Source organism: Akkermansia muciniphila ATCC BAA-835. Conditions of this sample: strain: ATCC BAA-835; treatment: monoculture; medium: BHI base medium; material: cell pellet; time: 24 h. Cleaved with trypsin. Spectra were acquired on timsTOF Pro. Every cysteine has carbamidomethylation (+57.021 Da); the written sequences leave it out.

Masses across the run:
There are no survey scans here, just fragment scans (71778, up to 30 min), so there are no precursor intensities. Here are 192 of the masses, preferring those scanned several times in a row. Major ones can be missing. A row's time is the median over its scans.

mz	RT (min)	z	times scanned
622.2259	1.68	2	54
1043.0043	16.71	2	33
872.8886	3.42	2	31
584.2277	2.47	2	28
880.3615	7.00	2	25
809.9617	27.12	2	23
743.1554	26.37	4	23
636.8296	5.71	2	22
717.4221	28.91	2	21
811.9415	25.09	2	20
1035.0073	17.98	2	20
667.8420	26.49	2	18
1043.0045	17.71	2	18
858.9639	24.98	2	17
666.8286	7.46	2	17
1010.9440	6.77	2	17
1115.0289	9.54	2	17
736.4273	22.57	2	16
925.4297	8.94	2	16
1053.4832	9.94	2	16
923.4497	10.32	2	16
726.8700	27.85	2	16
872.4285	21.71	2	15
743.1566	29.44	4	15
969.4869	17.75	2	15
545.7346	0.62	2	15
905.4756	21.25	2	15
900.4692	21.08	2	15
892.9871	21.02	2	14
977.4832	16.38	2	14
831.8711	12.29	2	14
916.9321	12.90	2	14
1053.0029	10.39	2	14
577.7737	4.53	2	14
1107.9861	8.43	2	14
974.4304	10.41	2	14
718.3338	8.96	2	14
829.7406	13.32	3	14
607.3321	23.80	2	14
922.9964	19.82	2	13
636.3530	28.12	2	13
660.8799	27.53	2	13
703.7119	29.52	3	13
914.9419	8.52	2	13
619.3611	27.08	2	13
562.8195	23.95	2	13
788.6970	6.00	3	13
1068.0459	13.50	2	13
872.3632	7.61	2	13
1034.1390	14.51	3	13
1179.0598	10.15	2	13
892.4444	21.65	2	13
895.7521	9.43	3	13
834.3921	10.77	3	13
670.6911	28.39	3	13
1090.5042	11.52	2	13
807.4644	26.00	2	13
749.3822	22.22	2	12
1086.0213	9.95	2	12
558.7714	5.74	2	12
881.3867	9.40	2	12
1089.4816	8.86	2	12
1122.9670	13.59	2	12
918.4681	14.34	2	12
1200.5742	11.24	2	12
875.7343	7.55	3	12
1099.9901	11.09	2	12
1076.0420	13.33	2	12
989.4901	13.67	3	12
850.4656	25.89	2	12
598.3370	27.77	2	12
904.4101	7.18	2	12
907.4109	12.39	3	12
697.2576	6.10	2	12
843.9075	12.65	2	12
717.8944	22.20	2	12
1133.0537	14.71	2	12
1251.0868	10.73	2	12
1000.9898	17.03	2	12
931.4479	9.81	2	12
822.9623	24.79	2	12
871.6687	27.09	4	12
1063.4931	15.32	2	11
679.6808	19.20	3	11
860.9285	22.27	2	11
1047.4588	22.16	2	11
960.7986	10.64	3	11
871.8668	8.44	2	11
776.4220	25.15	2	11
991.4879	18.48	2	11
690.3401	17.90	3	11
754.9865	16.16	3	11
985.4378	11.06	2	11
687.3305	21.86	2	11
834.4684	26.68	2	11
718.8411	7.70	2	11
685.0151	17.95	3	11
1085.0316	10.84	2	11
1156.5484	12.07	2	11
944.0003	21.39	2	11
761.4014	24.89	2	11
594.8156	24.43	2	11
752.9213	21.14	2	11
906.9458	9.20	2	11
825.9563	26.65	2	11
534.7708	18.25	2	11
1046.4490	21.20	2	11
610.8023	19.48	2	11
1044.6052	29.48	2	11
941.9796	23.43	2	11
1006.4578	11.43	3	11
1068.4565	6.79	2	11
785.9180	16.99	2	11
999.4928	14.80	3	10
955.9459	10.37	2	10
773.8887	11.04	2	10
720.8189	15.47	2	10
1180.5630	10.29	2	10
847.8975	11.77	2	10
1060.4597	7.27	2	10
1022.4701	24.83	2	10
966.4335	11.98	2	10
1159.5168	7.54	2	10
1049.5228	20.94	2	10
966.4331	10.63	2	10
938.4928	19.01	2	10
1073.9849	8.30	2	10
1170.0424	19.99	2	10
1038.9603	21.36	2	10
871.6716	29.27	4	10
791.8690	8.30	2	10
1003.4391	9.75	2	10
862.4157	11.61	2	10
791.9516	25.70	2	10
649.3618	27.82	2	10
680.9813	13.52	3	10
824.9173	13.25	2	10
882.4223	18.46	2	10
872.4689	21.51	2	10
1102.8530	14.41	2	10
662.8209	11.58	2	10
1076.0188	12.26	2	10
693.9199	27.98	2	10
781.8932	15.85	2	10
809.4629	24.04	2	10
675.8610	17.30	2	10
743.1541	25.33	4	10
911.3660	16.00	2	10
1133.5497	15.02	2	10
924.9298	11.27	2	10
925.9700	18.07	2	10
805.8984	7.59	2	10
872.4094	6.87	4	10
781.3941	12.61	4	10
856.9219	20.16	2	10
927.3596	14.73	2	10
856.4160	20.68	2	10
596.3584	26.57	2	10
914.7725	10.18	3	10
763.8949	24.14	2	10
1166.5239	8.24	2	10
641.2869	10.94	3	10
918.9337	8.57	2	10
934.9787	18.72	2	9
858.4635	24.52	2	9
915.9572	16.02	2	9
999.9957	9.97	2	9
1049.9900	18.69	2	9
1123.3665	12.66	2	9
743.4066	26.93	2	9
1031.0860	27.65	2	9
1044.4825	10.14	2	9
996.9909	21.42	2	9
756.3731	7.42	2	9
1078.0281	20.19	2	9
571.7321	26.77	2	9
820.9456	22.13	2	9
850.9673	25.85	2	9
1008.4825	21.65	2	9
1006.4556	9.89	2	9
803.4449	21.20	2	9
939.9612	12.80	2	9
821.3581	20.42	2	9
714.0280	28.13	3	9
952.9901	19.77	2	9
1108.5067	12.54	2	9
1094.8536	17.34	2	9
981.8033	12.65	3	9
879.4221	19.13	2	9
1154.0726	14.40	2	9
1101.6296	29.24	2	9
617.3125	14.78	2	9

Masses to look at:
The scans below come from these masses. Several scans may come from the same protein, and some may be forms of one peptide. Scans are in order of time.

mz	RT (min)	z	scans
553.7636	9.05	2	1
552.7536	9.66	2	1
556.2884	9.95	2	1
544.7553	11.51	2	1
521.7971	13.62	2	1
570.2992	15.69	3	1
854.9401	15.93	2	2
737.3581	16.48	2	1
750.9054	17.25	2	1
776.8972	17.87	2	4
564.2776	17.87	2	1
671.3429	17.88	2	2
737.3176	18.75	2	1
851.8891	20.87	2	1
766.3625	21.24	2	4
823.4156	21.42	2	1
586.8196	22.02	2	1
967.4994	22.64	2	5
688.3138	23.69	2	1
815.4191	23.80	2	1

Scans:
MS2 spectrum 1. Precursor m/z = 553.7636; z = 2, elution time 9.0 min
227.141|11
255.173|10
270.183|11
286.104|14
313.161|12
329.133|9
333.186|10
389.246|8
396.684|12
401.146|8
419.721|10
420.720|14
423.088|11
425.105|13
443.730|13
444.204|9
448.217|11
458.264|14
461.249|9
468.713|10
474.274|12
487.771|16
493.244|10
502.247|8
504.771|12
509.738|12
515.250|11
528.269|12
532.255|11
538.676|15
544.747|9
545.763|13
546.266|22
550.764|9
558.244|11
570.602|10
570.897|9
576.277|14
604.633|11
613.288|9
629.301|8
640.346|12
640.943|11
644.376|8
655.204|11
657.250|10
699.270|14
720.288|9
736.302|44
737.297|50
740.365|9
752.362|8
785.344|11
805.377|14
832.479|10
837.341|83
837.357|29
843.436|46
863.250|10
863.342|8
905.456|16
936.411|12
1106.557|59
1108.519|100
Suggested sequence: GLVTCNETGR
Estimated confidence: likely
Explained peaks:
- y6, 736.302
- y7, 837.357
- y5, 576.277
- y8, 936.411
- b3, 270.183
- y3, 333.186
- y8++, 468.713

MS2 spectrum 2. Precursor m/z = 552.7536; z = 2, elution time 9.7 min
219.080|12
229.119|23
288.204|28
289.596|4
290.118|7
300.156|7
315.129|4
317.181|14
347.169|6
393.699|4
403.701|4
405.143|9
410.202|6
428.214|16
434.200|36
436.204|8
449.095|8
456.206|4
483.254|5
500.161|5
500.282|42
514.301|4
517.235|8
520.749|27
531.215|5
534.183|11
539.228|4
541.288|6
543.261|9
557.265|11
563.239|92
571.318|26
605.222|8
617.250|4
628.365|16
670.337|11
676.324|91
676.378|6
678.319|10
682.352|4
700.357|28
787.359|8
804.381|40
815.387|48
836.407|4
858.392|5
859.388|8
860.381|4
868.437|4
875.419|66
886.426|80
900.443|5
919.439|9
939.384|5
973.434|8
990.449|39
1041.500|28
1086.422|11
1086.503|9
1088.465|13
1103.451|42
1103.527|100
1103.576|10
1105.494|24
Suggested sequence: AM[Oxidation]ADEAPDIR
Estimated confidence: near certain
Explained peaks:
- y8, 886.426
- y7, 815.387
- y4, 500.282
- y2, 288.204
- y6, 700.357
- y5, 571.318
- b2, 219.080
- b5, 534.183
- b4, 405.143
- y9++, 517.235
- b6, 605.222
- b3, 290.118
- y4-NH3, 483.254
- y6-H2O, 682.352

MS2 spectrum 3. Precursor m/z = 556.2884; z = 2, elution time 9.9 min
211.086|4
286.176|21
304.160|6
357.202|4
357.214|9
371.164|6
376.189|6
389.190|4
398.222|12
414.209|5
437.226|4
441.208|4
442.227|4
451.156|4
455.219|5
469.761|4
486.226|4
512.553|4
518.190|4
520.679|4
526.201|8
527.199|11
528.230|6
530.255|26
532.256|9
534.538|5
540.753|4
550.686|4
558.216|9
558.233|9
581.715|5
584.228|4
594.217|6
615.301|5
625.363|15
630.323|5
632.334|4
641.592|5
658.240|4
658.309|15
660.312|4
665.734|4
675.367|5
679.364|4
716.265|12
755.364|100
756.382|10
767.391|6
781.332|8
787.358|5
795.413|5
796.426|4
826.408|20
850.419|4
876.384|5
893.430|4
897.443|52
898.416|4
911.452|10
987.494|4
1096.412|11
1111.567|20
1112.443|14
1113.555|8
Suggested sequence: TLAAPQPEER
Estimated confidence: near certain
Explained peaks:
- y6, 755.364
- y8, 897.443
- y4, 530.255
- b3, 286.176
- prec, 1111.567
- y7, 826.408
- y5, 658.309
- b4, 357.214
- y2, 304.160
- b7, 679.364

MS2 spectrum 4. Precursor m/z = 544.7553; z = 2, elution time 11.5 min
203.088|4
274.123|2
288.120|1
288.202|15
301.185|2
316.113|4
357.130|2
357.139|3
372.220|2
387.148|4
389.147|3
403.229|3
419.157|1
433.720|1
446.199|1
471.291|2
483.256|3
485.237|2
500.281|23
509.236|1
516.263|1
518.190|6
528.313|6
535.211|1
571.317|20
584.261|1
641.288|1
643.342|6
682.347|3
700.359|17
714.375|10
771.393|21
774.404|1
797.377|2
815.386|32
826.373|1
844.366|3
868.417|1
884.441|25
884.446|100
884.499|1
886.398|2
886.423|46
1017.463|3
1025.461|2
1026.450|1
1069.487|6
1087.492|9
Against scan 2, this peptide measures about 16.00 Da lighter. Recurring here: that scan's y2, y4, y5, y6, y7 and y8. Moved by the same mass, divided by the ion's charge: that scan's b3 to 274.123, b4 to 389.147, b5 to 518.190, y9++ to 509.236.
Suggested sequence: AMADEAPDIR
Estimated confidence: near certain
Explained peaks:
- y8, 886.423
- y7, 815.386
- y4, 500.281
- y5, 571.317
- y6, 700.359
- y2, 288.202
- b5, 518.190
- int. ADEA, 387.148
- int. ADE, 316.113
- y6-H2O, 682.347
- y9, 1017.463
- y3, 403.229
- b4, 389.147
- y4-NH3, 483.256
- y7-H2O, 797.377
- b3, 274.123
- y9++, 509.236
- y8-H2O, 868.417

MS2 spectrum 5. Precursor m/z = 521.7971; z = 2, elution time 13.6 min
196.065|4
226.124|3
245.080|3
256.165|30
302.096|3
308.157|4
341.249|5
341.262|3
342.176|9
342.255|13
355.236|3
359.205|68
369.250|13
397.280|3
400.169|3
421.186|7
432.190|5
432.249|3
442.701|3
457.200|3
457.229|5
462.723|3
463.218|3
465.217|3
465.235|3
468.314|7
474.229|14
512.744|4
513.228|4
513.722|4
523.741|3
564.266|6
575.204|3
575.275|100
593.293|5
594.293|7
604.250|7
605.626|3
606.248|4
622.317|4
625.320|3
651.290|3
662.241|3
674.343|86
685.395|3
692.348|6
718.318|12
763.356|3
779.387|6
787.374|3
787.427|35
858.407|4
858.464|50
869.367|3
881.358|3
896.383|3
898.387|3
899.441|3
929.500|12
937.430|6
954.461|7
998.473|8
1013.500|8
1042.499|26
Suggested sequence: LAALVTDPSR
Estimated confidence: near certain
Explained peaks:
- y5, 575.275
- y6, 674.343
- y3, 359.205
- y8, 858.464
- y7, 787.427
- b3, 256.165
- y4, 474.229
- b4, 369.250
- y9, 929.500
- y3-NH3, 342.176
- b5, 468.314
- y4-NH3, 457.200

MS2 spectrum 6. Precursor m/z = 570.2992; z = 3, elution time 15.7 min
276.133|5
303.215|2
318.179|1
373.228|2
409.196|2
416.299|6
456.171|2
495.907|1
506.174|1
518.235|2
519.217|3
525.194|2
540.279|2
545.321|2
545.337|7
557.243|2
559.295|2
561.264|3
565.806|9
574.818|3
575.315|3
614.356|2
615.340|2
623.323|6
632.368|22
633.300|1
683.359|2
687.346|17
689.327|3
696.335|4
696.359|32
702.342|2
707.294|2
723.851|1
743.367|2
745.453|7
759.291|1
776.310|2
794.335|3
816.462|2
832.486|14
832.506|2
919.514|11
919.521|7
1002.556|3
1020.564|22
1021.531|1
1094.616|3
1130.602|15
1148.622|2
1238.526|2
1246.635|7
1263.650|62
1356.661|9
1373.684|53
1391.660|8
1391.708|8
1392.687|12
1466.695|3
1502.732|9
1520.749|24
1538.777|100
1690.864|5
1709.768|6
Suggested sequence: GLFQDQTSSLSEIKR
Estimated confidence: near certain
Explained peaks:
- y13, 1538.777
- y11, 1263.650
- y12-H2O, 1373.684
- y12++, 696.359
- y13-H2O, 1520.749
- y5, 632.368
- y9, 1020.564
- y12-H2O++, 687.346
- y10-H2O, 1130.602
- y7, 832.486
- y10-H2O++, 565.806
- y12, 1391.708
- y6, 745.453
- y8, 919.521
- y11-NH3, 1246.635
- y4, 545.337
- y3, 416.299
- y11-H2O++, 623.323
- int. FQ, 276.133
- b5, 561.264
- int. FQDQ, 519.217
- y10++ isotope, 575.315
- b6, 689.327
- y10++, 574.818
- y9-H2O, 1002.556
- y5-NH3, 615.340
- y2, 303.215
- y10, 1148.622
- y6++, 373.228
- y5-H2O, 614.356
- b3, 318.179

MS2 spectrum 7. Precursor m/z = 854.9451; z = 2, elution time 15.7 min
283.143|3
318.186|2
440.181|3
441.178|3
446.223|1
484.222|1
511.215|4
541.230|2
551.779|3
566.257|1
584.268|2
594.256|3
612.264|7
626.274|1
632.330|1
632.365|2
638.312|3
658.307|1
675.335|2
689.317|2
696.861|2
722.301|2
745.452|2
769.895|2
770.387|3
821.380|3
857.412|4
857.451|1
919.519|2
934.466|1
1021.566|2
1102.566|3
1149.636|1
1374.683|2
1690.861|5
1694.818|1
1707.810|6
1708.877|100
Same neutral mass as scan 6, in a different charge state and at about the same time. Shared peaks include scan 6's b3, b6, y5, y6 and y8.
Suggested sequence: GLFQDQTSSLSEIKR
Estimated confidence: very likely
Explained peaks:
- prec, 1708.877
- y8, 919.519
- y6, 745.452
- b3, 318.186
- y12-NH3, 1374.683
- y13++, 769.895
- b6, 689.317
- y5, 632.365
- y11++, 632.330

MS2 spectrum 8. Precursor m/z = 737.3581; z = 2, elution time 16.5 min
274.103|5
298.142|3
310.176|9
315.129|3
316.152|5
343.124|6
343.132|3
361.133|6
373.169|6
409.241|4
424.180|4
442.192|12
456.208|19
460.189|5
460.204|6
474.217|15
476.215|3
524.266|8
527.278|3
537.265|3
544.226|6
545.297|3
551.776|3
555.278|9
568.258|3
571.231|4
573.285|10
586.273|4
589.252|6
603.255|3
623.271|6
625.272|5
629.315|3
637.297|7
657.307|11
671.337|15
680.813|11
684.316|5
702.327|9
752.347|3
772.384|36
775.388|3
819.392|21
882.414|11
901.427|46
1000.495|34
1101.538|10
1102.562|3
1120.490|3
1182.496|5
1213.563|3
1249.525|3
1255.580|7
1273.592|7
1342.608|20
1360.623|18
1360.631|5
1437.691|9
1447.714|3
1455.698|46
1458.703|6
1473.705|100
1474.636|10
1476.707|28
Suggested sequence: ISDGTVETFDVYK
Estimated confidence: near certain
Explained peaks:
- prec, 1473.705
- y7, 901.427
- y6, 772.384
- y8, 1000.495
- y12-H2O, 1342.608
- b5-H2O, 456.208
- y12, 1360.623
- y5, 671.337
- b5, 474.217
- y12++, 680.813
- y9, 1101.538
- b6, 573.285
- b7, 702.327
- b6-H2O, 555.278
- y2, 310.176
- y4, 524.266
- y11, 1273.592
- y11++, 637.297
- y11-H2O, 1255.580
- b4, 373.169
- int. SDGT, 361.133
- b3, 316.152
- b7-H2O, 684.316
- int. DGT, 274.103
- y3, 409.241
- b3-H2O, 298.142

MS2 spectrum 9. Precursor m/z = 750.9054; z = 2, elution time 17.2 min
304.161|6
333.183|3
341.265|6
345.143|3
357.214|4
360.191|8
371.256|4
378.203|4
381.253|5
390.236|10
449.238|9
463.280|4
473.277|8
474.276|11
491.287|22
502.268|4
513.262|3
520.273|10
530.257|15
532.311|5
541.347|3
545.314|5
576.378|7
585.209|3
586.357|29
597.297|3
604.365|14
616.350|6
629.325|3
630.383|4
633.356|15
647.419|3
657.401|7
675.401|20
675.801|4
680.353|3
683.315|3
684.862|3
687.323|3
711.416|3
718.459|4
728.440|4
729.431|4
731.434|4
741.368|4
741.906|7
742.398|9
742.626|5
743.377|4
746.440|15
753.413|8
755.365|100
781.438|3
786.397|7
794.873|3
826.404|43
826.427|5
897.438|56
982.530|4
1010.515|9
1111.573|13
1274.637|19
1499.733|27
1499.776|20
Against scan 3, this peptide measures about 389.23 Da heavier. Recurring here: scan 3's y2, y4, y6, y7 and y8. Moved by the same mass: that scan's b3 to 675.401 (b6 here), b4 to 746.440 (b7 here).
Suggested sequence: LIYTLAAPQPEER
Estimated confidence: near certain
Explained peaks:
- y6, 755.365
- y8, 897.438
- y7, 826.404
- b5-H2O, 586.357
- b4, 491.287
- b6, 675.401
- y11, 1274.637
- y4, 530.257
- b7, 746.440
- b5, 604.365
- y10, 1111.573
- b3, 390.236
- prec-NH3++, 742.398
- int. YTLA, 449.238
- y9, 1010.515
- int. IYT-H2O, 360.191
- b4-H2O, 473.277
- b6-H2O, 657.401
- prec-H2O++, 741.906
- y2, 304.161
- b7-H2O, 728.440
- int. TLAA, 357.214
- int. IYT, 378.203

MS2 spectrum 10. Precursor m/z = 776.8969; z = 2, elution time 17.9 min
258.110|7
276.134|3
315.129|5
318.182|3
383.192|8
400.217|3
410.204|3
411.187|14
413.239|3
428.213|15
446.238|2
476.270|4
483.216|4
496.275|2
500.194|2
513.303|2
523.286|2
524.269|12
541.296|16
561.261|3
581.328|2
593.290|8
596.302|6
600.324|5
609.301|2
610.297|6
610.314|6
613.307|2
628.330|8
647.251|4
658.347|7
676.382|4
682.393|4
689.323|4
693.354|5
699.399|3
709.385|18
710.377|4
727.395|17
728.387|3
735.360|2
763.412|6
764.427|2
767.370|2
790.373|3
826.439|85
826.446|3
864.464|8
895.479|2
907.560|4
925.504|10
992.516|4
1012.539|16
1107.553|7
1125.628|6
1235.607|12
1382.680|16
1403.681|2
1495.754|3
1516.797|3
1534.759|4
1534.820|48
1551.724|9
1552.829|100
Compared with scan 7, the neutral mass is about 156.10 Da lighter. Recurring here: scan 7's b3 and b6. Moved by the same mass: scan 7's y5 to 476.270 (y4 here), y8 to 763.412 (y7 here).
Suggested sequence: GLFQDQTSSLSEIK
Estimated confidence: very likely
Explained peaks:
- y12, 1382.680
- y11, 1235.607
- y8, 864.464
- y10, 1107.553
- y7, 763.412
- y6, 676.382
- b6, 689.323
- y4, 476.270
- y9, 992.516
- b3, 318.182
- b7, 790.373
- b5, 561.261
- y13, 1495.754
- y11-H2O++, 609.301
- b4, 446.238
Likely interfering peptide: QEGLLSVPAGPETVR [z=2] - b2 258.110, b3 315.129, b4 428.213, b5 541.296, b6 628.330, y6 658.347, b7 727.395, y8 826.439, y9 925.504, y10 1012.539, y11 1125.628

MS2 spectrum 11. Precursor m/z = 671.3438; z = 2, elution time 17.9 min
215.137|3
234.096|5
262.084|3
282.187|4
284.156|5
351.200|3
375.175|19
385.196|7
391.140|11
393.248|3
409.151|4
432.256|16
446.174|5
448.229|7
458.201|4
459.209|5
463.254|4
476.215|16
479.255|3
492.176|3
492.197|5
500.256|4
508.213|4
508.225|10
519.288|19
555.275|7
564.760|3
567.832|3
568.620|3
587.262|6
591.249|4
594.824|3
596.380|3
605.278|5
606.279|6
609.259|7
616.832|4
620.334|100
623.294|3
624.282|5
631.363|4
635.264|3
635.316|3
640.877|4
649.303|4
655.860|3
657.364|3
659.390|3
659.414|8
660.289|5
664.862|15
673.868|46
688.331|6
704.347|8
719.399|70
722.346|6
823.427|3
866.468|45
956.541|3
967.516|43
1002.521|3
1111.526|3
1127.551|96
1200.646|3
Suggested sequence: TICTFVTSSIGR
Estimated confidence: near certain
Explained peaks:
- y6, 620.334
- y10, 1127.551
- y7, 719.399
- y8, 866.468
- y9, 967.516
- y5, 519.288
- b3, 375.175
- b4, 476.215
- y4, 432.256
- int. CTF-H2O, 391.140
- b6-H2O, 704.347
- y10-H2O++, 555.275
- b6, 722.346
- b5-H2O, 605.278
- int. CTF, 409.151
- b4-H2O, 458.201
- int. CT, 262.084
- b2, 215.137
- y7-H2O++, 351.200
- b5, 623.294

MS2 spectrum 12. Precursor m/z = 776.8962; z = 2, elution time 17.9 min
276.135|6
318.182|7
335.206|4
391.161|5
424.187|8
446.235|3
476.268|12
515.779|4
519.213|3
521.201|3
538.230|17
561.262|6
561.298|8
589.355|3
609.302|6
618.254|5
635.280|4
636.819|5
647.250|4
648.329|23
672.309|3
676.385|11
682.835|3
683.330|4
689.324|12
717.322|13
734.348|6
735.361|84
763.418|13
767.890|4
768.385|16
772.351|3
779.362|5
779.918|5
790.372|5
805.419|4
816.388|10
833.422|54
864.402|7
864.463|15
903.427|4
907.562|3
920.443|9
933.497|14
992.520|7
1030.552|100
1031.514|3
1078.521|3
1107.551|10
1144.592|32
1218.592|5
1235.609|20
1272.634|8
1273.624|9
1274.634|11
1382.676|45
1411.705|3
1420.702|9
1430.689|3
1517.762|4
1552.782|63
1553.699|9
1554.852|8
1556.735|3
Same precursor as scan 10 and at about the same time. The peaks in common include scan 10's y4, y6, y7, y8, y9, y10, y11 and y12.
Suggested sequence: GLFQDQTSSLSEIK
Estimated confidence: near certain
Explained peaks:
- prec, 1552.782
- y12, 1382.676
- y11, 1235.609
- prec-NH3++, 768.385
- y8, 864.463
- y7, 763.418
- b6, 689.324
- y4, 476.268
- y6, 676.385
- y10, 1107.551
- b3, 318.182
- y9, 992.520
- b5, 561.262
- y11-H2O++, 609.302
- int. FQD, 391.161
- y11-NH3, 1218.592
- b7, 790.372
- y12-NH3++, 683.330
- prec-H2O++, 767.890
- y5, 589.355
- y12-H2O++, 682.835
- b4, 446.235

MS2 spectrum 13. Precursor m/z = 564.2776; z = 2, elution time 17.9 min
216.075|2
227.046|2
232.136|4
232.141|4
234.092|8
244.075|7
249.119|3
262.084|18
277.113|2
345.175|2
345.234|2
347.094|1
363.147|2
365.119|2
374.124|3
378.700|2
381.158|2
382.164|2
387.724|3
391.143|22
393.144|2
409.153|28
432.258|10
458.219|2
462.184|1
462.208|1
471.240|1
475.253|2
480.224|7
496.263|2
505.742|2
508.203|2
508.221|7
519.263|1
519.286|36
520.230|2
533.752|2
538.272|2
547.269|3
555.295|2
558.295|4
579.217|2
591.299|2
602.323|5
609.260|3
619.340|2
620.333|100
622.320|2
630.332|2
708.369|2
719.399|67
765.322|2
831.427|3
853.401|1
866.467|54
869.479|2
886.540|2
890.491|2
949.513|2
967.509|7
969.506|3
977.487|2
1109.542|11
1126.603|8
Relative to scan 11, the neutral mass is about 214.13 Da lighter. Shared peaks include scan 11's y4, y5, y6, y7, y8 and y9. Shifted by that mass: that scan's b4 to 262.084 (b2 here), b5 to 409.153 (b3 here), b6 to 508.221 (b4 here).
Suggested sequence: CTFVTSSIGR
Estimated confidence: near certain
Explained peaks:
- y6, 620.333
- y7, 719.399
- y8, 866.467
- y5, 519.286
- b3, 409.153
- b3-H2O, 391.143
- b2, 262.084
- y4, 432.258
- a2, 234.092
- y9, 967.509
- b4, 508.221
- b2-H2O, 244.075
- a4, 480.224
- y6-H2O, 602.323
- y2, 232.141
- b5, 609.260
- y9-H2O, 949.513
- a3, 381.158
- b7-H2O, 765.322
- int. SSIG, 345.175
- y9-H2O++, 475.253

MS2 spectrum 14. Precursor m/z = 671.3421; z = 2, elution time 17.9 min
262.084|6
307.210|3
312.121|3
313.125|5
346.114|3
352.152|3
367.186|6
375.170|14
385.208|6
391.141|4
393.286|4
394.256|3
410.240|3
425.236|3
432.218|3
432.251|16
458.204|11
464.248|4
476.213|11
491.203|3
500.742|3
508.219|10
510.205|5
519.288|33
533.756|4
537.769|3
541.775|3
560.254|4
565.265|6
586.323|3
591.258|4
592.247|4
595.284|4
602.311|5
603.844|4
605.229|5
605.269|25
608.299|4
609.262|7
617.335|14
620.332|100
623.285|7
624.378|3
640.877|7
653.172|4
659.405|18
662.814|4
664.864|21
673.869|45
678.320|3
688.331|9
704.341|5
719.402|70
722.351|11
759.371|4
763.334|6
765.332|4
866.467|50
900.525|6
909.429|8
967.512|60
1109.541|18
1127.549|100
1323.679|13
The same precursor as scan 11 and at about the same time. Recurring here: scan 11's b6, y4, y5, y6, y7, y8, y9 and y10.
Suggested sequence: TICTFVTSSIGR
Estimated confidence: near certain
Explained peaks:
- y10, 1127.549
- y6, 620.332
- y7, 719.402
- y9, 967.512
- y8, 866.467
- y5, 519.288
- b5-H2O, 605.269
- y10-H2O, 1109.541
- y4, 432.251
- b3, 375.170
- b4-H2O, 458.204
- b6, 722.351
- b4, 476.213
- int. CTFV, 508.219
- b5, 623.285
- int. CT, 262.084
- b6-H2O, 704.341
- y6-H2O, 602.311
- a5, 595.284

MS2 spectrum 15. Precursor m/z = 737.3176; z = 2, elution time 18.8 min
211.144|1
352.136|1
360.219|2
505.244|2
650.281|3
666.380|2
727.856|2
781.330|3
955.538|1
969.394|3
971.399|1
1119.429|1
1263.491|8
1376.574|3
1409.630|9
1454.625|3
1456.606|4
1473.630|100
Suggested sequence: YDLIGDM[Oxidation]CVESR
Estimated confidence: toss-up
Explained peaks:
- prec, 1473.630
- y8, 969.394
- y5, 650.281

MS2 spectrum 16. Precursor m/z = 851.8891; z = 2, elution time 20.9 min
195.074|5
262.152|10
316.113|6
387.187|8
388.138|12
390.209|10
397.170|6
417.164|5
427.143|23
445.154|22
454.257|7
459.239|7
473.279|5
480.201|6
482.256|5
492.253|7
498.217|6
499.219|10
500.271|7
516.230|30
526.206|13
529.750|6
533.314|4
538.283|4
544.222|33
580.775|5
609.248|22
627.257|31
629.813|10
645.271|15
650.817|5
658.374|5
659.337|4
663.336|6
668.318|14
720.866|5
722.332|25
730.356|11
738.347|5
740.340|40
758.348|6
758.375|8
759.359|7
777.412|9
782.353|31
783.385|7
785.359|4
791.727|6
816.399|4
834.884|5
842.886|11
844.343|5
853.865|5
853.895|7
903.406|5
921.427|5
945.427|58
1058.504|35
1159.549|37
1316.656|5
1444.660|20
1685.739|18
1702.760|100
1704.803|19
Suggested sequence: EEEGVTIYNMFQSR
Estimated confidence: near certain
Explained peaks:
- prec, 1702.760
- y7, 945.427
- b7-H2O, 740.340
- y9, 1159.549
- y8, 1058.504
- b5, 544.222
- y6, 782.353
- b6-H2O, 627.257
- a5, 516.230
- b4-H2O, 427.143
- b4, 445.154
- b6, 645.271
- y5, 668.318
- b5-H2O, 526.206
- b3, 388.138
- a7, 730.356
- prec-H2O++, 842.886
- y3, 390.209
- y2, 262.152
- y10++, 629.813
- int. EGVT, 387.187
- b7, 758.348
- y8++, 529.750
- int. EEG, 316.113
- b8-H2O, 903.406
- b8, 921.427

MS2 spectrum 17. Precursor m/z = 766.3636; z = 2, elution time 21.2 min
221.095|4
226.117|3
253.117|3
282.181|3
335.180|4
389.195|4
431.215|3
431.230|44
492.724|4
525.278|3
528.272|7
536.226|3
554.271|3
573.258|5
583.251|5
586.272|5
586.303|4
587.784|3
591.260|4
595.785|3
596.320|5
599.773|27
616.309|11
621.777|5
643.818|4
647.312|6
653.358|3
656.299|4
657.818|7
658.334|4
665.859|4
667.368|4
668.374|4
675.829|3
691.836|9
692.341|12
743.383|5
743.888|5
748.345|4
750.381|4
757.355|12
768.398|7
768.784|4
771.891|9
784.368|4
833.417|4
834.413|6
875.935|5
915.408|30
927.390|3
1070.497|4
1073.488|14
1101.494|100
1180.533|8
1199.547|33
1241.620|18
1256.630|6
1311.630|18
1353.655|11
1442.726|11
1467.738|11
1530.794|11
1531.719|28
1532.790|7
Suggested sequence: REEIGSDQWPLAM
Estimated confidence: near certain
Explained peaks:
- b9, 1101.494
- y4, 431.230
- b8, 915.408
- prec, 1531.719
- b10++, 599.773
- b11, 1311.630
- b12++ isotope, 692.341
- prec-H2O++, 757.355
- b12++, 691.836
- b10-H2O, 1180.533
- b4, 528.272
- b11-H2O++, 647.312
- y2, 221.095
- b10-NH3++, 591.260
- int. PLA, 282.181
- int. QWPL, 525.278

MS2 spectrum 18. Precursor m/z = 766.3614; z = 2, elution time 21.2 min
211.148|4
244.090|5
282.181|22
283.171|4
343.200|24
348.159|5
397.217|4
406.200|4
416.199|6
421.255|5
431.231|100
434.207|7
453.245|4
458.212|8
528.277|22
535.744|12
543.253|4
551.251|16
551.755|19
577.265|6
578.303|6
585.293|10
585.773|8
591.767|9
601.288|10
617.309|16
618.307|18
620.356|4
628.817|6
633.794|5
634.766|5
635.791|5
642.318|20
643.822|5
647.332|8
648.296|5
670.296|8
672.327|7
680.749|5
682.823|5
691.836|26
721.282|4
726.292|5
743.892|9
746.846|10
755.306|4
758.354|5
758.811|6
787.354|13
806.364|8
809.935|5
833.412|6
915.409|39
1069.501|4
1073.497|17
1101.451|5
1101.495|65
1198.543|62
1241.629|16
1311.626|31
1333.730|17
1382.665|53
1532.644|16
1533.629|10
The same precursor as scan 17 and at about the same time. Shared peaks include scan 17's b4, b8, b9, b11, b12++ and y4.
Suggested sequence: REEIGSDQWPLAM
Estimated confidence: near certain
Explained peaks:
- y4, 431.231
- b9, 1101.495
- b10, 1198.543
- b12, 1382.665
- b8, 915.409
- b11, 1311.626
- b12++, 691.836
- int. PLA, 282.181
- b4, 528.277
- b9++ isotope, 551.755
- a9, 1073.497
- b9++, 551.251
- y5, 617.309
- b7, 787.354
- b5, 585.293
- b8++, 458.212
- b6, 672.327
- int. DQ, 244.090
- b12-H2O++, 682.823

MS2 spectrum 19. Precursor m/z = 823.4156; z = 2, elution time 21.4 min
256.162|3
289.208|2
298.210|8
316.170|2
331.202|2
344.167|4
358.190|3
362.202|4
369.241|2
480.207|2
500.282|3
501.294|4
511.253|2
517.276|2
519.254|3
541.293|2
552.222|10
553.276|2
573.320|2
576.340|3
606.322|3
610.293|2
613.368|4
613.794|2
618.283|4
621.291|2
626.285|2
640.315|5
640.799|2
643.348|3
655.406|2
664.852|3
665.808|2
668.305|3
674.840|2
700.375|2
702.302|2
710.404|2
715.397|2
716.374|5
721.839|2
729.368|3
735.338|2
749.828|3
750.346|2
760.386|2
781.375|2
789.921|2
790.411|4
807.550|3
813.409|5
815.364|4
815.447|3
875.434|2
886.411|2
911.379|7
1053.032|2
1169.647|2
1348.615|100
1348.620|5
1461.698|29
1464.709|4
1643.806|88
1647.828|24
Against scan 4, this peptide measures about 557.32 Da heavier. Recurring here: scan 4's y4, y6 and y8.
Suggested sequence: ALLPFAM[Oxidation]ADEAPDIR
Estimated confidence: very likely
Explained peaks:
- y13, 1461.698
- b3, 298.210
- y12, 1348.620
- b6, 613.368
- y4, 500.282
- y6, 700.375
- y8, 886.411
- y12-H2O++, 665.808
- y11++, 626.285

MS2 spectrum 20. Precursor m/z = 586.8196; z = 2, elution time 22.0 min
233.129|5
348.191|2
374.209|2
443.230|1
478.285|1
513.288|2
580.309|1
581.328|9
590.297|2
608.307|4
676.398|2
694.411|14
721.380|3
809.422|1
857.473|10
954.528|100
Suggested sequence: FAPYLSFISK
Estimated confidence: near certain
Explained peaks:
- y8, 954.528
- y6, 694.411
- y7, 857.473
- y5, 581.328
- int. PYLSF, 608.307
- int. LSF, 348.191
- y9++, 513.288
- y6-H2O, 676.398
- int. PYL, 374.209

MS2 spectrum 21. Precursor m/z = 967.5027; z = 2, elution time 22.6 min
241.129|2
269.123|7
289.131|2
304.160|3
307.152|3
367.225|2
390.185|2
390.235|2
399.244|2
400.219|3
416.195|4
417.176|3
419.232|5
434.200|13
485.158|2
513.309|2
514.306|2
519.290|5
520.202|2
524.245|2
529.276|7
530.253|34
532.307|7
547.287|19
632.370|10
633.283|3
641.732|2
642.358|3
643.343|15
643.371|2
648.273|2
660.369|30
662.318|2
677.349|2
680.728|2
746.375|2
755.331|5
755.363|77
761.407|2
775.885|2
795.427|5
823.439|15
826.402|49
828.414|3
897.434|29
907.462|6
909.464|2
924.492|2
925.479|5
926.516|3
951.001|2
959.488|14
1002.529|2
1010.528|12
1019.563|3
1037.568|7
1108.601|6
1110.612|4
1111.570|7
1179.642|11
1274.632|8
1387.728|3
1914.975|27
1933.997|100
Compared with scan 9, this peptide measures about 433.19 Da heavier. Shared peaks include that scan's y2, y4, y6, y7, y8, y9, y10 and y11. Moved by the same mass: scan 9's b3 to 823.439 (b7 here), b4 to 924.492 (b8 here), b5 to 1037.568 (b9 here), b6 to 1108.601 (b10 here), b7 to 1179.642 (b11 here).
Suggested sequence: QSAFLIYTLAAPQPEER
Estimated confidence: near certain
Explained peaks:
- prec, 1933.997
- y6, 755.363
- y7, 826.402
- y4, 530.253
- b6, 660.369
- y8, 897.434
- b5, 547.287
- b6-NH3, 643.343
- b7, 823.439
- b4, 434.200
- y9, 1010.528
- b11, 1179.642
- a6, 632.370
- y11, 1274.632
- y10, 1111.570
- b9, 1037.568
- b3-H2O, 269.123
- b5-H2O, 529.276
- b8-NH3, 907.462
- b10, 1108.601
- a5, 519.290
- b4-H2O, 416.195
- b6-H2O, 642.358
- b4-NH3, 417.176
- y2, 304.160
- b9-H2O, 1019.563
- y12, 1387.728
- int. LIY, 390.235
- b8, 924.492

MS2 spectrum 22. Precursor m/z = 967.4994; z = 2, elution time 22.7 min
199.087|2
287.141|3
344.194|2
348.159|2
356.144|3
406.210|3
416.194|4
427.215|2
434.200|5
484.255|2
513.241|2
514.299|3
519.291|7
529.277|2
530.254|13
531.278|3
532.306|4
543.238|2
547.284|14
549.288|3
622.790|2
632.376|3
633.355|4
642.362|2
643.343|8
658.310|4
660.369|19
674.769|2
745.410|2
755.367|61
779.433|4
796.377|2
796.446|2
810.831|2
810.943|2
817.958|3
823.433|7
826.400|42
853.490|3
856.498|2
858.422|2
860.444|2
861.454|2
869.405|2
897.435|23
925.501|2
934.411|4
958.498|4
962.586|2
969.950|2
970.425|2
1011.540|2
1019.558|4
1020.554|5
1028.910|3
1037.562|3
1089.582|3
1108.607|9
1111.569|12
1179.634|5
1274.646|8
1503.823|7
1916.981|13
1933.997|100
The same precursor as scan 21 and at about the same time. The peaks in common include that scan's b10, b11, y4, y6, y7, y8, y10 and y11.
Suggested sequence: QSAFLIYTLAAPQPEER
Estimated confidence: near certain
Explained peaks:
- prec, 1933.997
- y6, 755.367
- y7, 826.400
- y8, 897.435
- b6, 660.369
- b5, 547.284
- y4, 530.254
- y10, 1111.569
- b10, 1108.607
- y11, 1274.646
- b6-NH3, 643.343
- a5, 519.291
- b7, 823.433
- b11, 1179.634
- b4, 434.200
- prec-H2O++, 958.498
- b4-H2O, 416.194
- y5, 658.310
- b9-H2O, 1019.558
- a6, 632.376
- int. PEE, 356.144
- b9, 1037.562
- b5-H2O, 529.277
- b6-H2O, 642.362

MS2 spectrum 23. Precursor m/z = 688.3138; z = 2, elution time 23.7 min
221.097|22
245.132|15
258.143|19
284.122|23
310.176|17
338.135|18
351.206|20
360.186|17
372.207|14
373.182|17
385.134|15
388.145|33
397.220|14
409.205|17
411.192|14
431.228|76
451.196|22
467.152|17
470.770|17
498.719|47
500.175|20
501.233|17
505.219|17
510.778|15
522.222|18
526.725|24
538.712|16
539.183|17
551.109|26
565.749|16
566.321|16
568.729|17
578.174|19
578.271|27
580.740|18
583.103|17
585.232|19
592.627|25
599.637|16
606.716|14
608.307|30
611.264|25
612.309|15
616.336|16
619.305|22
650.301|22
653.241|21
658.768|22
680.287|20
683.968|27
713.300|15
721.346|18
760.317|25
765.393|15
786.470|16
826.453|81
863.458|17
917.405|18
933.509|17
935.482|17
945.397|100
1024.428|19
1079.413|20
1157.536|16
Suggested sequence: EEIGSDQWPLAM
Estimated confidence: long shot
Explained peaks:
- b8, 945.397
- y4, 431.228
- y2, 221.097
- b9-H2O, 1024.428
- a8, 917.405
- b4-H2O, 411.192

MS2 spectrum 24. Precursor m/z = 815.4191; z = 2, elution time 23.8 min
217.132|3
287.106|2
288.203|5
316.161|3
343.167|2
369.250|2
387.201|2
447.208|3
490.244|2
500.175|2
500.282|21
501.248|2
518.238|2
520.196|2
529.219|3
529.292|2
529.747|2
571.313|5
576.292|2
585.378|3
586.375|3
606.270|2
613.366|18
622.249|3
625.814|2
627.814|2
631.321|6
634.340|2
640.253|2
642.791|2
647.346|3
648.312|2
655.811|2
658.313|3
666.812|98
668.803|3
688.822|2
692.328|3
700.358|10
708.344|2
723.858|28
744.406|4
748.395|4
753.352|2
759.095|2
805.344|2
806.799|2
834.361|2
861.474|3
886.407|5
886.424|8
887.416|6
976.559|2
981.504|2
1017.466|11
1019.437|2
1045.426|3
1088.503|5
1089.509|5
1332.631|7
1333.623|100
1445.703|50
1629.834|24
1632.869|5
Relative to scan 19, the neutral mass is about 15.99 Da lighter. Shared peaks include scan 19's b6, y4, y6 and y8. Shifted by that mass: scan 19's y12 to 1332.631, y13 to 1445.703.
Suggested sequence: ALLPFAMADEAPDIR
Estimated confidence: near certain
Explained peaks:
- y12++, 666.812
- y13, 1445.703
- prec, 1629.834
- y4, 500.282
- b6, 613.366
- y9, 1017.466
- y6, 700.358
- y8, 886.424
- y12, 1332.631
- y10 isotope, 1089.509
- y2, 288.203
- y5, 571.313
- y10, 1088.503
- b7, 744.406
- int. PFAMA, 518.238

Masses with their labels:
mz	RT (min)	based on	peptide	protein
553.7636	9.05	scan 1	GLVTCNETGR (uncertain)	Uncharacterized protein (B2URL2), if the peptide is right
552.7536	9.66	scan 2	AM[Oxidation]ADEAPDIR	Uncharacterized protein (B2URL2)
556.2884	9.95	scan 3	TLAAPQPEER	Uncharacterized protein (B2URL2)
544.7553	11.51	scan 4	AMADEAPDIR	Uncharacterized protein (B2URL2)
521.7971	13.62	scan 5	LAALVTDPSR	Uncharacterized protein (B2URL2)
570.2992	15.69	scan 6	GLFQDQTSSLSEIKR	Uncharacterized protein (B2URL2)
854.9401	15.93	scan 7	GLFQDQTSSLSEIKR	Uncharacterized protein (B2URL2)
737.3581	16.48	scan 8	ISDGTVETFDVYK	Succinate dehydrogenase (Or fumarate reductase) cytochrome b subunit, b558 family (B2UQT0)
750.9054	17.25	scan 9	LIYTLAAPQPEER	Uncharacterized protein (B2URL2)
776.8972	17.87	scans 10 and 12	GLFQDQTSSLSEIK	Uncharacterized protein (B2URL2)
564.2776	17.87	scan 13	CTFVTSSIGR	Succinate dehydrogenase (Or fumarate reductase) cytochrome b subunit, b558 family (B2UQT0)
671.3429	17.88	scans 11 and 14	TICTFVTSSIGR	Succinate dehydrogenase (Or fumarate reductase) cytochrome b subunit, b558 family (B2UQT0)
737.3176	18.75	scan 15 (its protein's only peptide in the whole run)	YDLIGDM[Oxidation]CVESR (only a guess)	Alpha 1,4-glycosyltransferase domain-containing protein (A0A2N8HCE2), if the peptide is right (rests on one peptide)
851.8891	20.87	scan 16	EEEGVTIYNMFQSR	Uncharacterized protein (B2URL2)
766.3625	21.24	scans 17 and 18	REEIGSDQWPLAM	Uncharacterized protein (B2URL2)
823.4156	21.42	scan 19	ALLPFAM[Oxidation]ADEAPDIR	Uncharacterized protein (B2URL2)
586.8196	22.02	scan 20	FAPYLSFISK	Uncharacterized protein (B2URL2)
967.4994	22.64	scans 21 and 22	QSAFLIYTLAAPQPEER	Uncharacterized protein (B2URL2)
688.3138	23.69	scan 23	EEIGSDQWPLAM (only a guess)	Uncharacterized protein (B2URL2), if the peptide is right
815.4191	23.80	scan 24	ALLPFAMADEAPDIR	Uncharacterized protein (B2URL2)

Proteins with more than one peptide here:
- Scans 2, 3, 4, 5, 6, 7, 9, 10, 12, 16, 17, 18, 19, 20, 21, 22 and 24: 11 peptides of Uncharacterized protein (Amuc_1272, B2URL2). These scans cover residues 2-39, 53-66, 93-107, 109-125 and 162-171 of its 278 residues. Scans 1 and 23 may belong here too.
- Scans 8, 11, 13 and 14: 3 peptides of Succinate dehydrogenase (Or fumarate reductase) cytochrome b subunit, b558 family (Amuc_0986, B2UQT0). These scans cover residues 7-18 and 145-157 of its 233 residues.